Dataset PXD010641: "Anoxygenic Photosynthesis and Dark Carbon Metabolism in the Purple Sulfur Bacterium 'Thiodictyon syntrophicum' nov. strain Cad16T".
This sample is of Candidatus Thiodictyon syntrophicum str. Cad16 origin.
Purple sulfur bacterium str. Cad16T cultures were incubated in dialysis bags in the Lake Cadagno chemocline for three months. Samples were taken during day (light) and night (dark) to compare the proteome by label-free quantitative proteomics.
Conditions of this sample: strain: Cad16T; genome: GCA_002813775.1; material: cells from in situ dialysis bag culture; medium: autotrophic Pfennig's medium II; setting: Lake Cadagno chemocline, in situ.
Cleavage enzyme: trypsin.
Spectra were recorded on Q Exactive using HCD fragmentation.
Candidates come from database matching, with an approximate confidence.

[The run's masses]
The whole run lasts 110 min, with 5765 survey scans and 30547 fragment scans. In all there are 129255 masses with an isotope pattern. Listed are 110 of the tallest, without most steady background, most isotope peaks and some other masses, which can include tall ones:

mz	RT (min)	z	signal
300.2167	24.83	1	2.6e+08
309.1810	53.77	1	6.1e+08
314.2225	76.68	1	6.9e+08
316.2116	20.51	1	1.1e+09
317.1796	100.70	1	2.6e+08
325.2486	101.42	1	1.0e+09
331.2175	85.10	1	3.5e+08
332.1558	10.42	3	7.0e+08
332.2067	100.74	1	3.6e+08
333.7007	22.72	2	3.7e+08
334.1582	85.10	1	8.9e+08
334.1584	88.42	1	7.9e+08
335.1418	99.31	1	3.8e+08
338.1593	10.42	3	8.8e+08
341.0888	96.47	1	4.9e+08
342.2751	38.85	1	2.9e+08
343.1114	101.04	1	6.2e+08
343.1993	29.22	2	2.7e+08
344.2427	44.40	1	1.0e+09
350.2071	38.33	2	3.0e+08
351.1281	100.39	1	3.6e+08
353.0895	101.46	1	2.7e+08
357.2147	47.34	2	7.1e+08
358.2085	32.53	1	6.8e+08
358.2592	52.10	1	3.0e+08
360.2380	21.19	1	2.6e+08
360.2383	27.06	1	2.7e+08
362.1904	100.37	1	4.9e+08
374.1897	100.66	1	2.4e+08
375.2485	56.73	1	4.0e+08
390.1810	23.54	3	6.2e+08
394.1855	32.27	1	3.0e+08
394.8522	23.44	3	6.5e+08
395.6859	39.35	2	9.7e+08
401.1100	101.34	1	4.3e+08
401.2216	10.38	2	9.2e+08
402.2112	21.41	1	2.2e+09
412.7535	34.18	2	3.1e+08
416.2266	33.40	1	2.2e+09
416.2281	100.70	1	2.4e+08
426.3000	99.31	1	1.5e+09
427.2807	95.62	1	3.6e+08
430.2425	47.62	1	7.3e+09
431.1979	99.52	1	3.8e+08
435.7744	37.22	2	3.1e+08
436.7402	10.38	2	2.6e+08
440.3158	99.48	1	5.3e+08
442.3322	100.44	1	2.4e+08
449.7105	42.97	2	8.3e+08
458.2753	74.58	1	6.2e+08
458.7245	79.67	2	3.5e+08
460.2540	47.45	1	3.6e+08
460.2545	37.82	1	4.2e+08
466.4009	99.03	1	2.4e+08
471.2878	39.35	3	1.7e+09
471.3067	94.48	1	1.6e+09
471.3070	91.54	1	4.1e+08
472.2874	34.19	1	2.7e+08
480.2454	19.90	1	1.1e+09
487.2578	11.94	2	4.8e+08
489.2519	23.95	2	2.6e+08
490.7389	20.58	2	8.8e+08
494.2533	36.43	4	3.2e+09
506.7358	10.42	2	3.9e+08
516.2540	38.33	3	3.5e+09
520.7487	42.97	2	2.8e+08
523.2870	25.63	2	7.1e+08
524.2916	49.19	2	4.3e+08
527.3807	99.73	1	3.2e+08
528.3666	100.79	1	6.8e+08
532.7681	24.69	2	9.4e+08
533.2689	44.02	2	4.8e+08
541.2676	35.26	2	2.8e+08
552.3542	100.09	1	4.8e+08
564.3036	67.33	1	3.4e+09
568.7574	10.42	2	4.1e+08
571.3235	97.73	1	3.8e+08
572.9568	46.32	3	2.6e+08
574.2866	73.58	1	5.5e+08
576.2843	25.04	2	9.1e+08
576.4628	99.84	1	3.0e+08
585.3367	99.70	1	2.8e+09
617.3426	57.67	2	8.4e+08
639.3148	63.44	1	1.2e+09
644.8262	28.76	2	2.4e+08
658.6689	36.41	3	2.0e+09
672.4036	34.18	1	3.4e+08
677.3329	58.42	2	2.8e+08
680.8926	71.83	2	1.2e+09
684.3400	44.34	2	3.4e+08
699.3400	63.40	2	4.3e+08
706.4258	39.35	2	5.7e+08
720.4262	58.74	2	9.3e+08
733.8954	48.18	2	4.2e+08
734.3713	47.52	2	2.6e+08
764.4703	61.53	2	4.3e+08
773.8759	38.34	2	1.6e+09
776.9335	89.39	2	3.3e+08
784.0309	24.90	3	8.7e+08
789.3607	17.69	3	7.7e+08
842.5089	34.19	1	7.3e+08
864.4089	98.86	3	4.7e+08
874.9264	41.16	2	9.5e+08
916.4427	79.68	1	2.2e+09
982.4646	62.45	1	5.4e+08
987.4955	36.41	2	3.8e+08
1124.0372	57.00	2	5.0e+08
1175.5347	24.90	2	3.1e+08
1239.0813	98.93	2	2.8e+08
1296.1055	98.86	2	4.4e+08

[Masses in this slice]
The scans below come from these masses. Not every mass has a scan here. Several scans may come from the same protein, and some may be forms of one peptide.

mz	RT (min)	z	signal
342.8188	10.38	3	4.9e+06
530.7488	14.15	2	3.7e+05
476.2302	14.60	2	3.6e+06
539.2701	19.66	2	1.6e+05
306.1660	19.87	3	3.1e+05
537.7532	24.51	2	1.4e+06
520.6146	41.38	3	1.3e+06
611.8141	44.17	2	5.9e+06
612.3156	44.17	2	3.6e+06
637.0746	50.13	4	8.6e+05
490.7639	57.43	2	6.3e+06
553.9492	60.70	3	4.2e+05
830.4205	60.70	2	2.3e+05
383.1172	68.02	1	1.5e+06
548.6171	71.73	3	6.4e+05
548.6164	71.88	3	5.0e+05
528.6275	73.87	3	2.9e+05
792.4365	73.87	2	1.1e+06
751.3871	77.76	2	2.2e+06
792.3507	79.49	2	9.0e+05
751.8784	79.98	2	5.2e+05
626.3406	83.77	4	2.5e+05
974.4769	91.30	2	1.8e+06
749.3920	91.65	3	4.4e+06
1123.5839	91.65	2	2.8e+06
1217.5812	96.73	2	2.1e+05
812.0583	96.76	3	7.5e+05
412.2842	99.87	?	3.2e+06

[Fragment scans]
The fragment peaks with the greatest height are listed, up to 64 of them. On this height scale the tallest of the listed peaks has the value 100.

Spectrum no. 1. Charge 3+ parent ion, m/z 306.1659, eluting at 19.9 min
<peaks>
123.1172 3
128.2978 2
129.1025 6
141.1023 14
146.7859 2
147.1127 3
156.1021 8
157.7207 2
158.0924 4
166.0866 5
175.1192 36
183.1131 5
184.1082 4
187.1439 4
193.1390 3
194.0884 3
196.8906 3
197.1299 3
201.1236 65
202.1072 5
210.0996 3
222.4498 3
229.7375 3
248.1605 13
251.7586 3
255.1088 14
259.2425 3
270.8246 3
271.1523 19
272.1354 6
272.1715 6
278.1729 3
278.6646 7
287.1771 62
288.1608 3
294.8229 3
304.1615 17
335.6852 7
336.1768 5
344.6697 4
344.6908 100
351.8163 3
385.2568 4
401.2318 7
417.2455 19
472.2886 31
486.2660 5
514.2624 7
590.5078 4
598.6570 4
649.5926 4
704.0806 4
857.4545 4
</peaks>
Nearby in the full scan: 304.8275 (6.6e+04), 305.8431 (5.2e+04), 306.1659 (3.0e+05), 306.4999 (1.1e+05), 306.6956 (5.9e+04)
Top candidate: DLDRLER (99%)
Peaks accounted for:
158.0924 → y1-17
175.1192 → y1
201.1236 → a2
272.1354 → DR internal
278.1729 → y4-18^2
278.6646 → y4-17^2
287.1771 → y4^2
304.1615 → y2
335.6852 → y5-18^2
336.1768 → y5-17^2
344.6908 → y5^2
401.2318 → y6^2
417.2455 → y3
514.2624 → DRLE internal

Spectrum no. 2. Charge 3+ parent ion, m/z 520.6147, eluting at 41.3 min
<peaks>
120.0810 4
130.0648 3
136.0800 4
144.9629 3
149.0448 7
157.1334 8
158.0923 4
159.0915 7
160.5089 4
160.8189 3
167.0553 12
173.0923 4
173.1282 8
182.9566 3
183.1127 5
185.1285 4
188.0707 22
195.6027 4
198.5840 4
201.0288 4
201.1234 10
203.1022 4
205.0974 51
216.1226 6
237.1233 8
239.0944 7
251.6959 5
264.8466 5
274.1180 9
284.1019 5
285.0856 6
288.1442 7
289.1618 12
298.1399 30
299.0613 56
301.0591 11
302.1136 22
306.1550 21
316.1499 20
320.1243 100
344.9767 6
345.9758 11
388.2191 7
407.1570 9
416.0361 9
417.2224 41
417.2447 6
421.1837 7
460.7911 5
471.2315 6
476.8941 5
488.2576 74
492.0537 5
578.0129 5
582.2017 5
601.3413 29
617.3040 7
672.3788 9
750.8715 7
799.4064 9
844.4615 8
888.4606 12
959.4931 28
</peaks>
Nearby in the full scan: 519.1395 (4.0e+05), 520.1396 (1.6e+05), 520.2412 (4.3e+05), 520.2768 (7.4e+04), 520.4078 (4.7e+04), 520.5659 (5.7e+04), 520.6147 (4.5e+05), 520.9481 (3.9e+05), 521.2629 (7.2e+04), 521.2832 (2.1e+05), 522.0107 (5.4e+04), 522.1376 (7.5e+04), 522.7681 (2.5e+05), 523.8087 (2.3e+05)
Top candidate: DPAHPVVTAALAQGGR (99%)
Peaks accounted for:
158.0923 → y1-17
289.1618 → y3
306.1550 → PAH internal
417.2224 → y4
421.1837 → b4
471.2315 → y5-17
488.2576 → y5
601.3413 → y6
617.3040 → b6
672.3788 → y7
799.4064 → b8-18
844.4615 → y9
888.4606 → b9
959.4931 → b10

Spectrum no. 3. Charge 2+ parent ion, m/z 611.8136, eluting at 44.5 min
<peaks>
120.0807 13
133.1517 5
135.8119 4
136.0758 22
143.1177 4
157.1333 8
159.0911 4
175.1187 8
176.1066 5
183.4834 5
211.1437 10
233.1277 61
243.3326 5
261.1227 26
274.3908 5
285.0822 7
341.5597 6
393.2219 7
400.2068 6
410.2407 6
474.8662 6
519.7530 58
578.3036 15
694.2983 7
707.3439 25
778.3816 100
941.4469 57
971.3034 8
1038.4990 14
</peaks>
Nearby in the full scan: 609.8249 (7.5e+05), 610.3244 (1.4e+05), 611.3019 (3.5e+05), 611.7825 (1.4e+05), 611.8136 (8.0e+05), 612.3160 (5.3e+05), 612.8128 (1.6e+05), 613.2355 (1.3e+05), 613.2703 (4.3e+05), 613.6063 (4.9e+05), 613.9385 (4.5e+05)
Top candidate: LAPYAENAAFR (99%)
Peaks accounted for:
120.0807 → imm(F)
136.0758 → imm(Y)
157.1333 → a2
175.1187 → y1
233.1277 → PY-28 internal
261.1227 → PY internal
393.2219 → y3
519.7530 → y9^2
578.3036 → y5
707.3439 → y6
778.3816 → y7
941.4469 → y8
1038.4990 → y9

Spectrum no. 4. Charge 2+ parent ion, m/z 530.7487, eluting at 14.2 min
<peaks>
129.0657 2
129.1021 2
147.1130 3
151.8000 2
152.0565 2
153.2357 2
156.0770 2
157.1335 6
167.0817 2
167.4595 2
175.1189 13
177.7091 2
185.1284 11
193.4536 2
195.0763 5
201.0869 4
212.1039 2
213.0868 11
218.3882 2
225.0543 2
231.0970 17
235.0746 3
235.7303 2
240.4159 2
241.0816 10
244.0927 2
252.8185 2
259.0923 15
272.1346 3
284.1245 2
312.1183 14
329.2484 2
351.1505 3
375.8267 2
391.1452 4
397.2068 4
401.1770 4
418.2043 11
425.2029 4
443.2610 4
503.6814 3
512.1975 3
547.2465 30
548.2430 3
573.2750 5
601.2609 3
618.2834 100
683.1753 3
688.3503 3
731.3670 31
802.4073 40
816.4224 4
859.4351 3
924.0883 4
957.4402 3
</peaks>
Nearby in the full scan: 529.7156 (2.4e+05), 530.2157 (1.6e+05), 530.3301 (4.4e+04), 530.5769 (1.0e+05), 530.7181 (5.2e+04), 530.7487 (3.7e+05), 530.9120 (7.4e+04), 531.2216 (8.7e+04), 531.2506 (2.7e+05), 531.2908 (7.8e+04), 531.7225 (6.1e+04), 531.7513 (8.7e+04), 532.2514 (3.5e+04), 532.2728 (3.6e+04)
Top candidate: EEALAENER (99%)
Peaks accounted for:
157.1335 → AL-28 internal
175.1189 → y1
185.1284 → AL internal
201.0869 → EA internal
231.0970 → a2
241.0816 → b2-18
244.0927 → EN internal
259.0923 → b2
312.1183 → b3-18
401.1770 → y3-17
418.2043 → y3
425.2029 → b4-18
547.2465 → y4
601.2609 → y5-17
618.2834 → y5
731.3670 → y6
802.4073 → y7

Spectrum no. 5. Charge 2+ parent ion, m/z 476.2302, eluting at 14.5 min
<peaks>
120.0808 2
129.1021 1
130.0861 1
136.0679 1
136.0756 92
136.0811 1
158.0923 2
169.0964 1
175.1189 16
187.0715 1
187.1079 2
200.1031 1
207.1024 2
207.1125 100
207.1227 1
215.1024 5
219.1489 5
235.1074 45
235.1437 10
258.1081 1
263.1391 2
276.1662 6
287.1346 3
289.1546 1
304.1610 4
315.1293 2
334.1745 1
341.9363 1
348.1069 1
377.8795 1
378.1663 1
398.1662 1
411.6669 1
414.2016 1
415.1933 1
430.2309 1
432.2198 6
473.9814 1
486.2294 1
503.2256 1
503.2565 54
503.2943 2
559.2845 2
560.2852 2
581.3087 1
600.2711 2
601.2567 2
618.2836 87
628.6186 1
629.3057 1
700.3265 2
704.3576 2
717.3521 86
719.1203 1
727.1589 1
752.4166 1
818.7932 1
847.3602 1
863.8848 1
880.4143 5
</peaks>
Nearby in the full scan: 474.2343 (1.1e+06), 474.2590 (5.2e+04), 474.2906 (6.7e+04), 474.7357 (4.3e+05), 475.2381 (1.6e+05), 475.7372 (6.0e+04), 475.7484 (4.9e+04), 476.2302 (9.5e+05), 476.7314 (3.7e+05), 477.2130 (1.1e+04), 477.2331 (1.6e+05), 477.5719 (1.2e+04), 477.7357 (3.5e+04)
Top candidate: AYVDAQER (99%)
Peaks accounted for:
136.0756 → imm(Y)
158.0923 → y1-17
175.1189 → y1
187.0715 → DA internal
187.1079 → VD-28 internal
200.1031 → AQ internal
207.1125 → a2
215.1024 → VD internal
235.1074 → b2
235.1437 → YV-28 internal
258.1081 → QE internal
263.1391 → YV internal
287.1346 → y2-17
304.1610 → y2
315.1293 → DAQ internal
334.1745 → b3
378.1663 → YVD internal
415.1933 → y3-17
432.2198 → y3
486.2294 → y4-17
503.2565 → y4
600.2711 → y5-18
601.2567 → y5-17
618.2836 → y5
700.3265 → y6-17
717.3521 → y6
880.4143 → y7

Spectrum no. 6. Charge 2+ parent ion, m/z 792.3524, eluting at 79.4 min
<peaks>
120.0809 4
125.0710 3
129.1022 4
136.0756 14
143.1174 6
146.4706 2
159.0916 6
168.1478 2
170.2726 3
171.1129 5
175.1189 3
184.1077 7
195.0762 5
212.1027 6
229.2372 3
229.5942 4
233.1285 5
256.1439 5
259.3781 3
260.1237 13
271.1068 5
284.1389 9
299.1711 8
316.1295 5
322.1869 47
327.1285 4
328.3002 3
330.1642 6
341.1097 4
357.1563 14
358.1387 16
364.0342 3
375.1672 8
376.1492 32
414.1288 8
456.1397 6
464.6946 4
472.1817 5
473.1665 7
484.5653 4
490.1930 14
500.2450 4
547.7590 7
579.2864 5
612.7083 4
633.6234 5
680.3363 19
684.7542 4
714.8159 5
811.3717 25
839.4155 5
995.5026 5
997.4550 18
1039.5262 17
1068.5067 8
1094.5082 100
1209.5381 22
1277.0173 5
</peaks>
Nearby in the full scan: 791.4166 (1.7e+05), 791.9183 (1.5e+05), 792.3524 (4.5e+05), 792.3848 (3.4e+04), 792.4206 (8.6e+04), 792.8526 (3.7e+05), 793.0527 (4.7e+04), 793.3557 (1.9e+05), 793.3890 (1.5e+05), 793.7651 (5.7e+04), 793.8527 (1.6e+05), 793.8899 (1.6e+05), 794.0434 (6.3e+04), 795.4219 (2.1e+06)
Top candidate: NPYDPWMTAADFR (99%)
Peaks accounted for:
120.0809 → imm(F)
136.0756 → imm(Y)
159.0916 → imm(W)
175.1189 → y1
184.1077 → a2
195.0762 → b2-17
212.1027 → b2
256.1439 → PW-28 internal
284.1389 → PW internal
322.1869 → y2
357.1563 → b3-18
358.1387 → b3-17
375.1672 → b3
376.1492 → PYD internal
472.1817 → b4-18
473.1665 → b4-17
490.1930 → b4
547.7590 → y9^2
579.2864 → y5
680.3363 → y6
811.3717 → y7
997.4550 → y8
1094.5082 → y9
1209.5381 → y10

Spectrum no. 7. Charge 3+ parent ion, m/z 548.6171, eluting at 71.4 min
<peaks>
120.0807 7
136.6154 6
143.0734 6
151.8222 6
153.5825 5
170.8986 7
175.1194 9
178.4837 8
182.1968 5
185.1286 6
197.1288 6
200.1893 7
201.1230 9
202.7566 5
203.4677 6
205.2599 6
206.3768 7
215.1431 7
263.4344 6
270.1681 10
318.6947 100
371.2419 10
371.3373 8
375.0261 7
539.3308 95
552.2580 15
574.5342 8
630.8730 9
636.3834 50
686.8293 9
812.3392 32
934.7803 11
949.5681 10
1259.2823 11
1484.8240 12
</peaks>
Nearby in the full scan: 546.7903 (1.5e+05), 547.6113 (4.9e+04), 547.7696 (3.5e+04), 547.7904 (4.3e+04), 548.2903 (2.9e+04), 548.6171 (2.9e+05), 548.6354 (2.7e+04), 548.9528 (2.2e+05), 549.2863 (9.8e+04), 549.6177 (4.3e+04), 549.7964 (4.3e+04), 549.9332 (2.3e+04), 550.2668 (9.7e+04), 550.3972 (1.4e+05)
Top candidate: DIWHMEPVPPAPVR (90%)
Peaks accounted for:
175.1194 → y1
197.1288 → PV internal
201.1230 → a2
270.1681 → y5^2
318.6947 → y6^2
371.2419 → y3
539.3308 → y5
552.2580 → b4
636.3834 → y6
812.3392 → b6

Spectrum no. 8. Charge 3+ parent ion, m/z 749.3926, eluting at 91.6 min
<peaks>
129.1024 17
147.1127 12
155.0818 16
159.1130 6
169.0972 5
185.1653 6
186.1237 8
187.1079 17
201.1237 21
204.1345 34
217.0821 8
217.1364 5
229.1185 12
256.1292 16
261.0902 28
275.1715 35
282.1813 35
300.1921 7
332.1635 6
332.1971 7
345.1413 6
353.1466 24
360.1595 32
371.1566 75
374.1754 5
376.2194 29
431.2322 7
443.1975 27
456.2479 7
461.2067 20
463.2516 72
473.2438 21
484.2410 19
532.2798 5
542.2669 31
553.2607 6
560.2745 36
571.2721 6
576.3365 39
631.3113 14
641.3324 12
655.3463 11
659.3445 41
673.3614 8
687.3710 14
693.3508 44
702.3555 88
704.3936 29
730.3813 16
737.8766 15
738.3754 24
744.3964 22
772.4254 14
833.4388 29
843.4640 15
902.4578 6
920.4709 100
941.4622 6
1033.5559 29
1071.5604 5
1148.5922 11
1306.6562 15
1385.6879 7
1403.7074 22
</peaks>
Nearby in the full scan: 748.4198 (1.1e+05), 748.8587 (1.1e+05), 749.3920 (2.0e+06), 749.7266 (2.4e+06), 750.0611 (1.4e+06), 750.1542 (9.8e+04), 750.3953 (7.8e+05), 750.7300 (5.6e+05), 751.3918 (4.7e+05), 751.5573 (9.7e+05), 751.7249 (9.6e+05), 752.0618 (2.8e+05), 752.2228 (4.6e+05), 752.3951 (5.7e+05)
Top candidate: VSLMEVIAPGTDLSEQISTAGK (99%)
Peaks accounted for:
129.1024 → y1-18
147.1127 → y1
155.0818 → PG internal
159.1130 → a2
169.0972 → b2-18
186.1237 → y2-18
187.1079 → b2
201.1237 → SL internal
204.1345 → y2
217.0821 → TD internal
229.1185 → EV internal
256.1292 → PGT internal
261.0902 → ME internal
275.1715 → y3
282.1813 → b3-18
300.1921 → b3
332.1635 → SLM internal
345.1413 → SEQ internal
360.1595 → MEV internal
371.1566 → PGTD internal
374.1754 → LME internal
376.2194 → y4
431.2322 → b4
461.2067 → SLME internal
463.2516 → y5
473.2438 → LMEV internal
484.2410 → PGTDL internal
532.2798 → a5
542.2669 → b5-18
560.2745 → b5
571.2721 → PGTDLS internal
576.3365 → y6
641.3324 → b6-18
659.3445 → b6
687.3710 → y7-17
693.3508 → y14-18^2
702.3555 → y14^2
704.3936 → y7
737.8766 → y15^2
738.3754 → y15^2 isotope
772.4254 → b7
833.4388 → y8
843.4640 → b8
902.4578 → y9-18
920.4709 → y9
1033.5559 → y10
1148.5922 → y11
1306.6562 → y13
1385.6879 → y14-18
1403.7074 → y14

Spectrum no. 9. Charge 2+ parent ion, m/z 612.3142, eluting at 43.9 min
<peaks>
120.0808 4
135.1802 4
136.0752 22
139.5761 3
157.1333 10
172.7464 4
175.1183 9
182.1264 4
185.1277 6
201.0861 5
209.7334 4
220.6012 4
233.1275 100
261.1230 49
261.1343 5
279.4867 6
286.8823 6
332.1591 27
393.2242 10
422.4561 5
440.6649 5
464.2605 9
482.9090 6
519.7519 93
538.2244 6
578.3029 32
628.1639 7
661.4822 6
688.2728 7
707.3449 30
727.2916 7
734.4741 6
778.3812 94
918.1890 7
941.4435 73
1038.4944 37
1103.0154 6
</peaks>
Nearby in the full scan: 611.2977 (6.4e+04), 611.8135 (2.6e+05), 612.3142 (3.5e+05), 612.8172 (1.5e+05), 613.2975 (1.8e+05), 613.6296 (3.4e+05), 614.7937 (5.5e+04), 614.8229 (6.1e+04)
Top candidate: LAPYAENAAFR via the M+1 peak (99%)
Peaks accounted for:
120.0808 → imm(F)
136.0752 → imm(Y)
157.1333 → a2
175.1183 → y1
185.1277 → b2
201.0861 → AE internal
233.1275 → PY-28 internal
261.1230 → PY internal
332.1591 → APY internal
393.2242 → y3
464.2605 → y4
519.7519 → y9^2
578.3029 → y5
707.3449 → y6
778.3812 → y7
941.4435 → y8
1038.4944 → y9

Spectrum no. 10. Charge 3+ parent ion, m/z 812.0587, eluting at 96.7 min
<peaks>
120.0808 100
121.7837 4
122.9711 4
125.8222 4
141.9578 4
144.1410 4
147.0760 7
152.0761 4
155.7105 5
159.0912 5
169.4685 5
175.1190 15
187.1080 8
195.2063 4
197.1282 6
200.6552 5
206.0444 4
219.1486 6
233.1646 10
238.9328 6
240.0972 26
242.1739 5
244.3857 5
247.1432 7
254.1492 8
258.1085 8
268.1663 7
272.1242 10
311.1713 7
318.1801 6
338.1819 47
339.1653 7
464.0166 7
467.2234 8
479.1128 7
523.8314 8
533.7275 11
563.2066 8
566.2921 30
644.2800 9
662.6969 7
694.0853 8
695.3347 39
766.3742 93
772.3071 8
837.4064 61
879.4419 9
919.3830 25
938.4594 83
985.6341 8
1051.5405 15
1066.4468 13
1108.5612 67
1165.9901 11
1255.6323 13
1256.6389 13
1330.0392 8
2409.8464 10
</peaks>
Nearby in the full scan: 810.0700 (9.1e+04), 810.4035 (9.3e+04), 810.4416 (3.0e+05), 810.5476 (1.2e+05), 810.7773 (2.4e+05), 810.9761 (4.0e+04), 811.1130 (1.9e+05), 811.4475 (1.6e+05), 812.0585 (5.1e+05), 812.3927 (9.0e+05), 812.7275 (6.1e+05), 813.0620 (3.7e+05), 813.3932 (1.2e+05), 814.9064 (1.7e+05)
Top candidate: EQVGDENFFLFGLTAAEVEYR (99%)
Peaks accounted for:
120.0808 → imm(F)
175.1190 → y1
240.0972 → b2-18
258.1085 → b2
272.1242 → VGD internal
318.1801 → LFG internal
338.1819 → y2
339.1653 → b3-18
467.2234 → y3
566.2921 → y4
695.3347 → y5
766.3742 → y6
772.3071 → b7
837.4064 → y7
919.3830 → b8
938.4594 → y8
1051.5405 → y9
1066.4468 → b9
1108.5612 → y10
1255.6323 → y11
1256.6389 → y11 isotope

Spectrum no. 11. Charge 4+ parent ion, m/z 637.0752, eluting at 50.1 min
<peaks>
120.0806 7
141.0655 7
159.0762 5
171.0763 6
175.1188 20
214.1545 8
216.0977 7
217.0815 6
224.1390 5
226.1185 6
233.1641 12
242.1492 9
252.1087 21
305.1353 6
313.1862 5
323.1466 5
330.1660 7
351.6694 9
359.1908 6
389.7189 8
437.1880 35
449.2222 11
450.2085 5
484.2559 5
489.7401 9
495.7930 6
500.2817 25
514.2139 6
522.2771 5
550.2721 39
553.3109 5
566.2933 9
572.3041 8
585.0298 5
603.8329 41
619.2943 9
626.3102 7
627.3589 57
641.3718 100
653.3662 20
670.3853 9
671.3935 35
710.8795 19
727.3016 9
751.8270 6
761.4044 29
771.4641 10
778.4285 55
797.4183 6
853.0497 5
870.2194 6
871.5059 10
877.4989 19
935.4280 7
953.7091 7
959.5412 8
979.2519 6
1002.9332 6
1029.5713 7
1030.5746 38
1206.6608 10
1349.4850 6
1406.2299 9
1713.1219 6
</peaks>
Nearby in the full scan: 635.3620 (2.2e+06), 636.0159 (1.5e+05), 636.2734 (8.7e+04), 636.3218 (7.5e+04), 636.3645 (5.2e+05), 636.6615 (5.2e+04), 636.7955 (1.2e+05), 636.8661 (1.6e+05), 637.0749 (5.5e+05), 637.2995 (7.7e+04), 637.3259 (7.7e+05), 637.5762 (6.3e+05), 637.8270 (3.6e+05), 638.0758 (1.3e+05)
Top candidate: HNANLSTGGTATDVTDLVHPQVAAR (99%)
Peaks accounted for:
141.0655 → TG-18 internal
159.0762 → TG internal
175.1188 → y1
216.0977 → TGG internal
217.0815 → TD internal
226.1185 → PQ internal
242.1492 → VAA internal
252.1087 → b2
305.1353 → b3-18
323.1466 → b3
330.1660 → TDL internal
359.1908 → LSTG internal
389.7189 → y7^2
437.1880 → b4
495.7930 → y9^2
522.2771 → a5
550.2721 → b5
553.3109 → y10^2
603.8329 → y11^2
619.2943 → b6-18
641.3718 → y6
653.3662 → y12^2
710.8795 → y13^2
761.4044 → y14^2
778.4285 → y7
877.4989 → y8
935.4280 → b10-18
1206.6608 → y11

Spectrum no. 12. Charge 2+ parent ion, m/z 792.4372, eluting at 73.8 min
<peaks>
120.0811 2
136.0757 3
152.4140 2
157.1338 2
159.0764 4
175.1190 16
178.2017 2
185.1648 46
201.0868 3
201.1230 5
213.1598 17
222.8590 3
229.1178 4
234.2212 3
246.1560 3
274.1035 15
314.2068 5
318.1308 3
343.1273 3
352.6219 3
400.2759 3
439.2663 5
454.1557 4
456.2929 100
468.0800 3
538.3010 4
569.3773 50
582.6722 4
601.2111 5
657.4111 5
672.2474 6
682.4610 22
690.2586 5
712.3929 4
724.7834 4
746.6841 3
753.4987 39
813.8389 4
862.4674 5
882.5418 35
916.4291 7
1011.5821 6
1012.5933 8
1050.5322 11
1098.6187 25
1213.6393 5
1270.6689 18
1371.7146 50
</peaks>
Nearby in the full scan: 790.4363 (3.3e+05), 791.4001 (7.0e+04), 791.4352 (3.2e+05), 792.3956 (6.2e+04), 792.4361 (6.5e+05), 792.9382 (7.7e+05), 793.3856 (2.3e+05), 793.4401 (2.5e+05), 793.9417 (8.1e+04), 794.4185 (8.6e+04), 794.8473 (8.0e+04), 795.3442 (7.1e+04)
Top candidate: LVTGDSEEALLPLAR (99%)
Peaks accounted for:
159.0764 → TG internal
175.1190 → y1
185.1648 → a2
201.0868 → EA internal
201.1230 → VT internal
213.1598 → b2
246.1560 → y2
274.1035 → TGD internal
314.2068 → b3
439.2663 → y4-17
456.2929 → y4
569.3773 → y5
682.4610 → y6
753.4987 → y7
882.5418 → y8
1011.5821 → y9
1012.5933 → y9 isotope
1098.6187 → y10
1213.6393 → y11
1270.6689 → y12
1371.7146 → y13

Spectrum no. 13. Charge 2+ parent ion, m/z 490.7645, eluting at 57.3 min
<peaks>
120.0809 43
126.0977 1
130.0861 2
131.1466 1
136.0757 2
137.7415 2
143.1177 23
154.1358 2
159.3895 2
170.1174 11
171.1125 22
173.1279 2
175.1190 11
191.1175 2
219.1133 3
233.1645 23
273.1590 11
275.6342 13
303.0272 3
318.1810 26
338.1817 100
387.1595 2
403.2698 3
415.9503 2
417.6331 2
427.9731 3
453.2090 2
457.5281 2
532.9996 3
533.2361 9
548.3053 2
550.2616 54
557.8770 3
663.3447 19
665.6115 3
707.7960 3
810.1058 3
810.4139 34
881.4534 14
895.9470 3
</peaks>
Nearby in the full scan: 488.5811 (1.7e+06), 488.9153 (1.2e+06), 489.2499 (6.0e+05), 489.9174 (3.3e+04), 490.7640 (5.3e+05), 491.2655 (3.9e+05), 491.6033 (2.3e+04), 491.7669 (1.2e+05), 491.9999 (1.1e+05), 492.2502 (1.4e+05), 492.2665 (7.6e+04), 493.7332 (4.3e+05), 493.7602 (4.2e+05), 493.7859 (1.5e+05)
Top candidate: VAFIPDYR (99%)
Peaks accounted for:
120.0809 → imm(F)
136.0757 → imm(Y)
143.1177 → a2
171.1125 → b2
175.1190 → y1
191.1175 → AF-28 internal
219.1133 → AF internal
275.6342 → y4^2
318.1810 → b3
338.1817 → y2
453.2090 → y3
533.2361 → y4-17
550.2616 → y4
663.3447 → y5
810.4139 → y6
881.4534 → y7

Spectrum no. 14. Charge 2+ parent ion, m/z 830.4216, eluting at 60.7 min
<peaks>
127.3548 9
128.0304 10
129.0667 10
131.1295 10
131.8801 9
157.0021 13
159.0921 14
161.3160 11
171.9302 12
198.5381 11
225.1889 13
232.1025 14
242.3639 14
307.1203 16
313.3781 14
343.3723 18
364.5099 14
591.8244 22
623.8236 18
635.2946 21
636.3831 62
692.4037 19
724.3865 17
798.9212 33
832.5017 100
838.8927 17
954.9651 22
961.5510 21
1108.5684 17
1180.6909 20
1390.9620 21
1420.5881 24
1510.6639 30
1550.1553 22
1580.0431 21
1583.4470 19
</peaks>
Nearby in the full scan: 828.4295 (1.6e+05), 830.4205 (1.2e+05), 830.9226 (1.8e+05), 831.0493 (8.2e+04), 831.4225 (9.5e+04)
Top candidate: DIWHM(+15.99)EPVPPAPVR (90%)
Peaks accounted for:
159.0921 → imm(W)
635.2946 → b5-64
636.3831 → y6
832.5017 → y8
961.5510 → y9
1108.5684 → y10

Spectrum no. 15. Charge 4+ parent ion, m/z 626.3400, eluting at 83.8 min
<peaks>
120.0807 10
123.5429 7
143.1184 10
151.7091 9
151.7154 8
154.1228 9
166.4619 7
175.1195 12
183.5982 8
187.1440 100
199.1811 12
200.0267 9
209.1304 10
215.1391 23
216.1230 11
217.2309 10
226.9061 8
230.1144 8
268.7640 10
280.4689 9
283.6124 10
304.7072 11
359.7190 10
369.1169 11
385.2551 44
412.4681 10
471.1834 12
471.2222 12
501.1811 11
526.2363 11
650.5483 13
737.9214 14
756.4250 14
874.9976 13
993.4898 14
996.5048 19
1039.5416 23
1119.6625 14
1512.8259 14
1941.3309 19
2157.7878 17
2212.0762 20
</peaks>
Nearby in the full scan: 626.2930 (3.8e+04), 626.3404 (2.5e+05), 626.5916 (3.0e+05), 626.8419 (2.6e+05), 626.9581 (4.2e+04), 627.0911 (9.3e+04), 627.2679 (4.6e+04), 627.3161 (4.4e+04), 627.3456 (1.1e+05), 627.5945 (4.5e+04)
Top candidate: TLLLAAIHDRPFDPADELEPLR (60%)
Peaks accounted for:
120.0807 → imm(F)
175.1195 → y1
187.1440 → a2
215.1391 → b2
385.2551 → y3
756.4250 → y6
1039.5416 → y9

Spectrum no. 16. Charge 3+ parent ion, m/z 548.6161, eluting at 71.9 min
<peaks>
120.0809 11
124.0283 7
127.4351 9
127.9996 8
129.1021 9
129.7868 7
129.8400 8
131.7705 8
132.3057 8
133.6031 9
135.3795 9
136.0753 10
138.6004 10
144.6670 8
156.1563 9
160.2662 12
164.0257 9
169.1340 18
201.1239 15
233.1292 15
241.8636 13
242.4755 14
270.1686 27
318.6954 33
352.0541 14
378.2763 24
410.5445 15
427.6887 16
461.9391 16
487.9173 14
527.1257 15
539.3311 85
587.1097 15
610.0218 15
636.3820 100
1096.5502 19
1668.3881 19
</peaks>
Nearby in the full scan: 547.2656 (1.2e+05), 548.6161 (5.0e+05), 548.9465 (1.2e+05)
Same precursor as scan 7. The peaks in common include that scan's y5, y5^2, y6 and y6^2.
Top candidate: DIWHMEPVPPAPVR (60%)
Peaks accounted for:
201.1239 → a2
270.1686 → y5^2
318.6954 → y6^2
539.3311 → y5
636.3820 → y6

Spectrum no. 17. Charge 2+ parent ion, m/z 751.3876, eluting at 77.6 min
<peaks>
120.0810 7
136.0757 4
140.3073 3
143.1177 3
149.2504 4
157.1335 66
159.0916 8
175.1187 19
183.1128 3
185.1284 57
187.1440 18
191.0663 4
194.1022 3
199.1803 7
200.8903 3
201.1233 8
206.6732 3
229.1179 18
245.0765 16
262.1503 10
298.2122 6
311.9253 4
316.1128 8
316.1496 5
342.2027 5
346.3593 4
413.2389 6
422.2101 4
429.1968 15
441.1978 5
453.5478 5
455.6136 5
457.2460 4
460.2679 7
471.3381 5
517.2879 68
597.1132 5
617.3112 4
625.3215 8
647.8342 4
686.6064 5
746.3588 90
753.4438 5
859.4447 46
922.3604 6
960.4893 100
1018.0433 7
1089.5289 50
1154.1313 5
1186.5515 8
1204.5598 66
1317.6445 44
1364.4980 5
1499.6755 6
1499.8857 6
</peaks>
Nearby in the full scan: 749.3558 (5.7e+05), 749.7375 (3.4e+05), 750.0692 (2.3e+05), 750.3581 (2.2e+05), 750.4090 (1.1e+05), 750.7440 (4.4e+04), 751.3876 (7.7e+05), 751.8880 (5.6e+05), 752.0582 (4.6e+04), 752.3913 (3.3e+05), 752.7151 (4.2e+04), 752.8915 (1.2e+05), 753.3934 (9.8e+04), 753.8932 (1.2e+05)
Top candidate: ALLDETINDGWVR (99%)
Peaks accounted for:
157.1335 → a2
159.0916 → imm(W)
175.1187 → y1
185.1284 → b2
201.1233 → LD-28 internal
229.1179 → LD internal
245.0765 → DE internal
298.2122 → b3
342.2027 → LLD internal
413.2389 → b4
460.2679 → y3
517.2879 → y4
625.3215 → b6-18
746.3588 → y6
859.4447 → y7
960.4893 → y8
1089.5289 → y9
1186.5515 → y10-18
1204.5598 → y10
1317.6445 → y11

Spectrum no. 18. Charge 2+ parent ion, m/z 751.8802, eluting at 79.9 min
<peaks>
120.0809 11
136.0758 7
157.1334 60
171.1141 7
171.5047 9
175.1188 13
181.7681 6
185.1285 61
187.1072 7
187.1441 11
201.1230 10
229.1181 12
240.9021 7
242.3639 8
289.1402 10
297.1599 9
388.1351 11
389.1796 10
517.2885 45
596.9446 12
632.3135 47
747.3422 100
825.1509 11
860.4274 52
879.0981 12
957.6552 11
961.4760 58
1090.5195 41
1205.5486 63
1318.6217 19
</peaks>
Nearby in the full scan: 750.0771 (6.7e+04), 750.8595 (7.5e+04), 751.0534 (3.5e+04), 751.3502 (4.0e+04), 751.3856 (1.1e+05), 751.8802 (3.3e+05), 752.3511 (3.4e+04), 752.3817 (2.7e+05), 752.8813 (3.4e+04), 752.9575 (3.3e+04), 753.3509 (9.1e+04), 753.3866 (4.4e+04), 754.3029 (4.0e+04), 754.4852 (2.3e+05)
Against scan 17, this peptide measures about 0.99 Da heavier. Shared peaks include scan 17's b2, y1 and y4. Shifted by that mass: that scan's y6 to 747.3422, y7 to 860.4274, y8 to 961.4760, y9 to 1090.5195, y10 to 1205.5486.
Top candidate: ALLDETIN(+0.98)DGWVR (99%)
Peaks accounted for:
157.1334 → a2
175.1188 → y1
185.1285 → b2
201.1230 → LD-28 internal
229.1181 → LD internal
517.2885 → y4
632.3135 → y5
747.3422 → y6
860.4274 → y7
961.4760 → y8
1090.5195 → y9
1205.5486 → y10
1318.6217 → y11

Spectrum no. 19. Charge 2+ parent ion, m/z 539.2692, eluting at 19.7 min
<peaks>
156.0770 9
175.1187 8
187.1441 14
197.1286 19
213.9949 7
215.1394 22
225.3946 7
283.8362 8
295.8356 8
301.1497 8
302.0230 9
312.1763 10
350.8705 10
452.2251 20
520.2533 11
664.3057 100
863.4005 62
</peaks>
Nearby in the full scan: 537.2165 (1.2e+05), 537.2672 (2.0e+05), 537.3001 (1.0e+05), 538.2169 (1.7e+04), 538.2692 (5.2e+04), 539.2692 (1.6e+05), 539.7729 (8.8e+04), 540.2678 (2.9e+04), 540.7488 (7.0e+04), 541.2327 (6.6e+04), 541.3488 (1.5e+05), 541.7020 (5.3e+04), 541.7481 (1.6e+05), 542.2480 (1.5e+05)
Top candidate: ITAQPDYNR (99%)
Peaks accounted for:
175.1187 → y1
187.1441 → a2
197.1286 → b2-18
215.1394 → b2
301.1497 → TAQ internal
452.2251 → y3
664.3057 → y5
863.4005 → y7

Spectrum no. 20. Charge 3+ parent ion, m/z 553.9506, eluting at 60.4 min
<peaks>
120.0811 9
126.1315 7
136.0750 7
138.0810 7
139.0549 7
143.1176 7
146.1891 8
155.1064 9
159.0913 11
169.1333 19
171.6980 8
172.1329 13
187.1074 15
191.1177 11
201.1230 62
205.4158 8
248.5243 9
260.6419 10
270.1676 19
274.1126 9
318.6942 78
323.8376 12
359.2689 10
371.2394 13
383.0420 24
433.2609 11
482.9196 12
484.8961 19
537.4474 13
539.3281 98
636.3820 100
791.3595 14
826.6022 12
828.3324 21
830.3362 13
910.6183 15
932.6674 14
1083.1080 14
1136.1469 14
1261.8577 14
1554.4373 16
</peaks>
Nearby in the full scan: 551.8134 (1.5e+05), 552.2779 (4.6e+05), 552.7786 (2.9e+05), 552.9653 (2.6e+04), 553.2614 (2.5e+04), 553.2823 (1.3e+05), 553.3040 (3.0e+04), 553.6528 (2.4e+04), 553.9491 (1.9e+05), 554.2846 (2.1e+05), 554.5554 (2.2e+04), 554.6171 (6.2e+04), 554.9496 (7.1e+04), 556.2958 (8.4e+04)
Against scan 7, the neutral mass is about 16.00 Da heavier. The peaks in common include scan 7's y3, y5, y5^2, y6 and y6^2. Moved by the same mass: scan 7's b6 to 828.3324.
Top candidate: DIWHM(+15.99)EPVPPAPVR (90%)
Peaks accounted for:
159.0913 → imm(W)
201.1230 → a2
270.1676 → y5^2
318.6942 → y6^2
371.2394 → y3
539.3281 → y5
636.3820 → y6
828.3324 → b6

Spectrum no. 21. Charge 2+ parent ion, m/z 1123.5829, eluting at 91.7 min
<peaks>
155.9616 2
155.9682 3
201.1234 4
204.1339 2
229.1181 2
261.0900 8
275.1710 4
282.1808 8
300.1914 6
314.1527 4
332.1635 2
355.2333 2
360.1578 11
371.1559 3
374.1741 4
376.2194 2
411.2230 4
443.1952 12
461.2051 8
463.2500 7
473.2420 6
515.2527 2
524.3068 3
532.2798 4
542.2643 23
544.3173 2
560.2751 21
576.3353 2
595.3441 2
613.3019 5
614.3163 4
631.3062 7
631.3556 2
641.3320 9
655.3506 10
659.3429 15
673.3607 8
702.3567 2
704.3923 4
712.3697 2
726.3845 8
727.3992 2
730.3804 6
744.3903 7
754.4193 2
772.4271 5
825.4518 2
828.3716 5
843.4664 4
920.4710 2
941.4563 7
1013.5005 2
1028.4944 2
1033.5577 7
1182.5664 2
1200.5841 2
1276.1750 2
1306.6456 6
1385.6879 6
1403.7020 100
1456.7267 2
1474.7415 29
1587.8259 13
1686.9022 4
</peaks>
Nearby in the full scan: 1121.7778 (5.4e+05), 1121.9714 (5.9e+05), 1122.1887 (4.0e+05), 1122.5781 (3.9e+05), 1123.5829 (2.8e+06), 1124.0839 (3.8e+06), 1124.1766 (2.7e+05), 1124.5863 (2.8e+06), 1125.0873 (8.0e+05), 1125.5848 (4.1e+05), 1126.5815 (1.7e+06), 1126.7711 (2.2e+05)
Same neutral mass as scan 8, in a different charge state and at about the same time. Recurring here: that scan's y5, y6, y7, y9, y10, y13, y14 and y14^2.
Top candidate: VSLMEVIAPGTDLSEQISTAGK (99%)
Peaks accounted for:
201.1234 → SL internal
204.1339 → y2
229.1181 → EV internal
261.0900 → ME internal
275.1710 → y3
282.1808 → b3-18
300.1914 → b3
314.1527 → SLM-18 internal
332.1635 → SLM internal
360.1578 → MEV internal
371.1559 → PGTD internal
374.1741 → LME internal
376.2194 → y4
461.2051 → SLME internal
463.2500 → y5
473.2420 → LMEV internal
532.2798 → a5
542.2643 → b5-18
560.2751 → b5
576.3353 → y6
641.3320 → b6-18
659.3429 → b6
702.3567 → y14^2
704.3923 → y7
754.4193 → b7-18
772.4271 → b7
825.4518 → b8-18
843.4664 → b8
920.4710 → y9
1033.5577 → y10
1306.6456 → y13
1385.6879 → y14-18
1403.7020 → y14
1456.7267 → y15-18
1474.7415 → y15
1587.8259 → y16
1686.9022 → y17

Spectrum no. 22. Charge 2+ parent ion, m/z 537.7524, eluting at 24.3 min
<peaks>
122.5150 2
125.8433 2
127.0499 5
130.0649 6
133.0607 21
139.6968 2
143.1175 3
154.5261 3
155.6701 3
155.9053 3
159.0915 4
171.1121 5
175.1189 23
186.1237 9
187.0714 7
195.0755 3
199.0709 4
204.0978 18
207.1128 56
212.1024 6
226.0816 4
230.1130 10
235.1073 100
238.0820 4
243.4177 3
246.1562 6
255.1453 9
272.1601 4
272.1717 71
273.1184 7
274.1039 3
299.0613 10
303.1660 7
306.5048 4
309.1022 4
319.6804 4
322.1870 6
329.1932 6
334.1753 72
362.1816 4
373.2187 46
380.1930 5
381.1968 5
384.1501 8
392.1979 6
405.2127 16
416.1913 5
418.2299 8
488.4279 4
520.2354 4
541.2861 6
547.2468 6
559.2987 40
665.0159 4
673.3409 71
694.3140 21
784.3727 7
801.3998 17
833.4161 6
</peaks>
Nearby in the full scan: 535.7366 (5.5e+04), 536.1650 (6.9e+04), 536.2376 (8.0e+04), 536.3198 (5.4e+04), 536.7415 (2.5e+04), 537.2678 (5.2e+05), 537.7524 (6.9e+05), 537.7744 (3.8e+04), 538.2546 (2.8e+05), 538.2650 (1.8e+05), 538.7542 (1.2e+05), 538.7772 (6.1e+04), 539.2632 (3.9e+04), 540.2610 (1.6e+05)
Top candidate: GDTQNWTPR (99%)
Peaks accounted for:
159.0915 → imm(W)
175.1189 → y1
255.1453 → y2-17
272.1717 → y2
274.1039 → b3
373.2187 → y3
384.1501 → b4-18
392.1979 → y6-18^2
541.2861 → y4-18
559.2987 → y4
673.3409 → y5
784.3727 → y6-17
801.3998 → y6

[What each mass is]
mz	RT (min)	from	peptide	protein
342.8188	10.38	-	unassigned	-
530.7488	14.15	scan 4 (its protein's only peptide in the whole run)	EEALAENER	Transposase (A0A2K8UAY7) (rests on one peptide)
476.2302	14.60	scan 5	AYVDAQER	Alpha-1,4 glucan phosphorylase (A0A2K8U5L3)
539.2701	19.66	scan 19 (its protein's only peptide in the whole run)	ITAQPDYNR	Ammonium transporter (A0A2K8U554) (rests on one peptide)
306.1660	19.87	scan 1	DLDRLER	Alpha-1,4 glucan phosphorylase (A0A2K8U5L3)
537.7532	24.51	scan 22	GDTQNWTPR	Alpha-1,4 glucan phosphorylase (A0A2K8U5L3)
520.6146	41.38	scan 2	DPAHPVVTAALAQGGR	Cyanophycin synthetase (A0A2K8UF83)
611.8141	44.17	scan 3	LAPYAENAAFR	Alpha-1,4 glucan phosphorylase (A0A2K8U5L3)
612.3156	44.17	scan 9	LAPYAENAAFR via the M+1 peak	Alpha-1,4 glucan phosphorylase (A0A2K8U5L3)
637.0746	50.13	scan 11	HNANLSTGGTATDVTDLVHPQVAAR	Cyanophycin synthetase (A0A2K8UF83)
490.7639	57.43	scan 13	VAFIPDYR	Alpha-1,4 glucan phosphorylase (A0A2K8U5L3)
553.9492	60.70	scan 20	DIWHM(+15.99)EPVPPAPVR	Alpha-1,4 glucan phosphorylase (A0A2K8U5L3)
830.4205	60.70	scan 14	DIWHM(+15.99)EPVPPAPVR	Alpha-1,4 glucan phosphorylase (A0A2K8U5L3)
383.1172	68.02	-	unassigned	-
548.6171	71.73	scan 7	DIWHMEPVPPAPVR	Alpha-1,4 glucan phosphorylase (A0A2K8U5L3)
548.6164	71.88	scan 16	DIWHMEPVPPAPVR (uncertain)	Alpha-1,4 glucan phosphorylase (A0A2K8U5L3), if the peptide is right
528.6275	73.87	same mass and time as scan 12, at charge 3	LVTGDSEEALLPLAR	Cyanophycin synthetase (A0A2K8UF83)
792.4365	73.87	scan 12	LVTGDSEEALLPLAR	Cyanophycin synthetase (A0A2K8UF83)
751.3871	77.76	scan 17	ALLDETINDGWVR	Alpha-1,4 glucan phosphorylase (A0A2K8U5L3)
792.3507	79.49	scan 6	NPYDPWMTAADFR	Alpha-1,4 glucan phosphorylase (A0A2K8U5L3)
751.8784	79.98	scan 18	ALLDETIN(+0.98)DGWVR	Alpha-1,4 glucan phosphorylase (A0A2K8U5L3)
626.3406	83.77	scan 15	TLLLAAIHDRPFDPADELEPLR (uncertain)	Cyanophycin synthetase (A0A2K8UF83), if the peptide is right
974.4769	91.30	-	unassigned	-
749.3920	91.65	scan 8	VSLMEVIAPGTDLSEQISTAGK	Alpha-1,4 glucan phosphorylase (A0A2K8U5L3)
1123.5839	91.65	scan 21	VSLMEVIAPGTDLSEQISTAGK	Alpha-1,4 glucan phosphorylase (A0A2K8U5L3)
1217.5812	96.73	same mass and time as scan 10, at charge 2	EQVGDENFFLFGLTAAEVEYR	Alpha-1,4 glucan phosphorylase (A0A2K8U5L3)
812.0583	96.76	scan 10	EQVGDENFFLFGLTAAEVEYR	Alpha-1,4 glucan phosphorylase (A0A2K8U5L3)
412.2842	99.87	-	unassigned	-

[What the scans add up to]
- Scans 1, 3, 5, 6, 7, 8, 9, 10, 13, 14, 17, 18, 20, 21 and 22: 10 peptides of Alpha-1,4 glucan phosphorylase (THSYN_07805, A0A2K8U5L3, Candidatus Thiodictyon). These scans cover residues 503-533, 595-603, 644-673, 703-723, 768-788 and 825-838 of its 838 residues. Scan 16 may belong here too.
- Scans 2, 11 and 12: 3 peptides of Cyanophycin synthetase (THSYN_26990, A0A2K8UF83, Candidatus Thiodictyon). These scans cover residues 384-408, 635-650 and 661-675 of its 717 residues. Scan 15 may belong here too.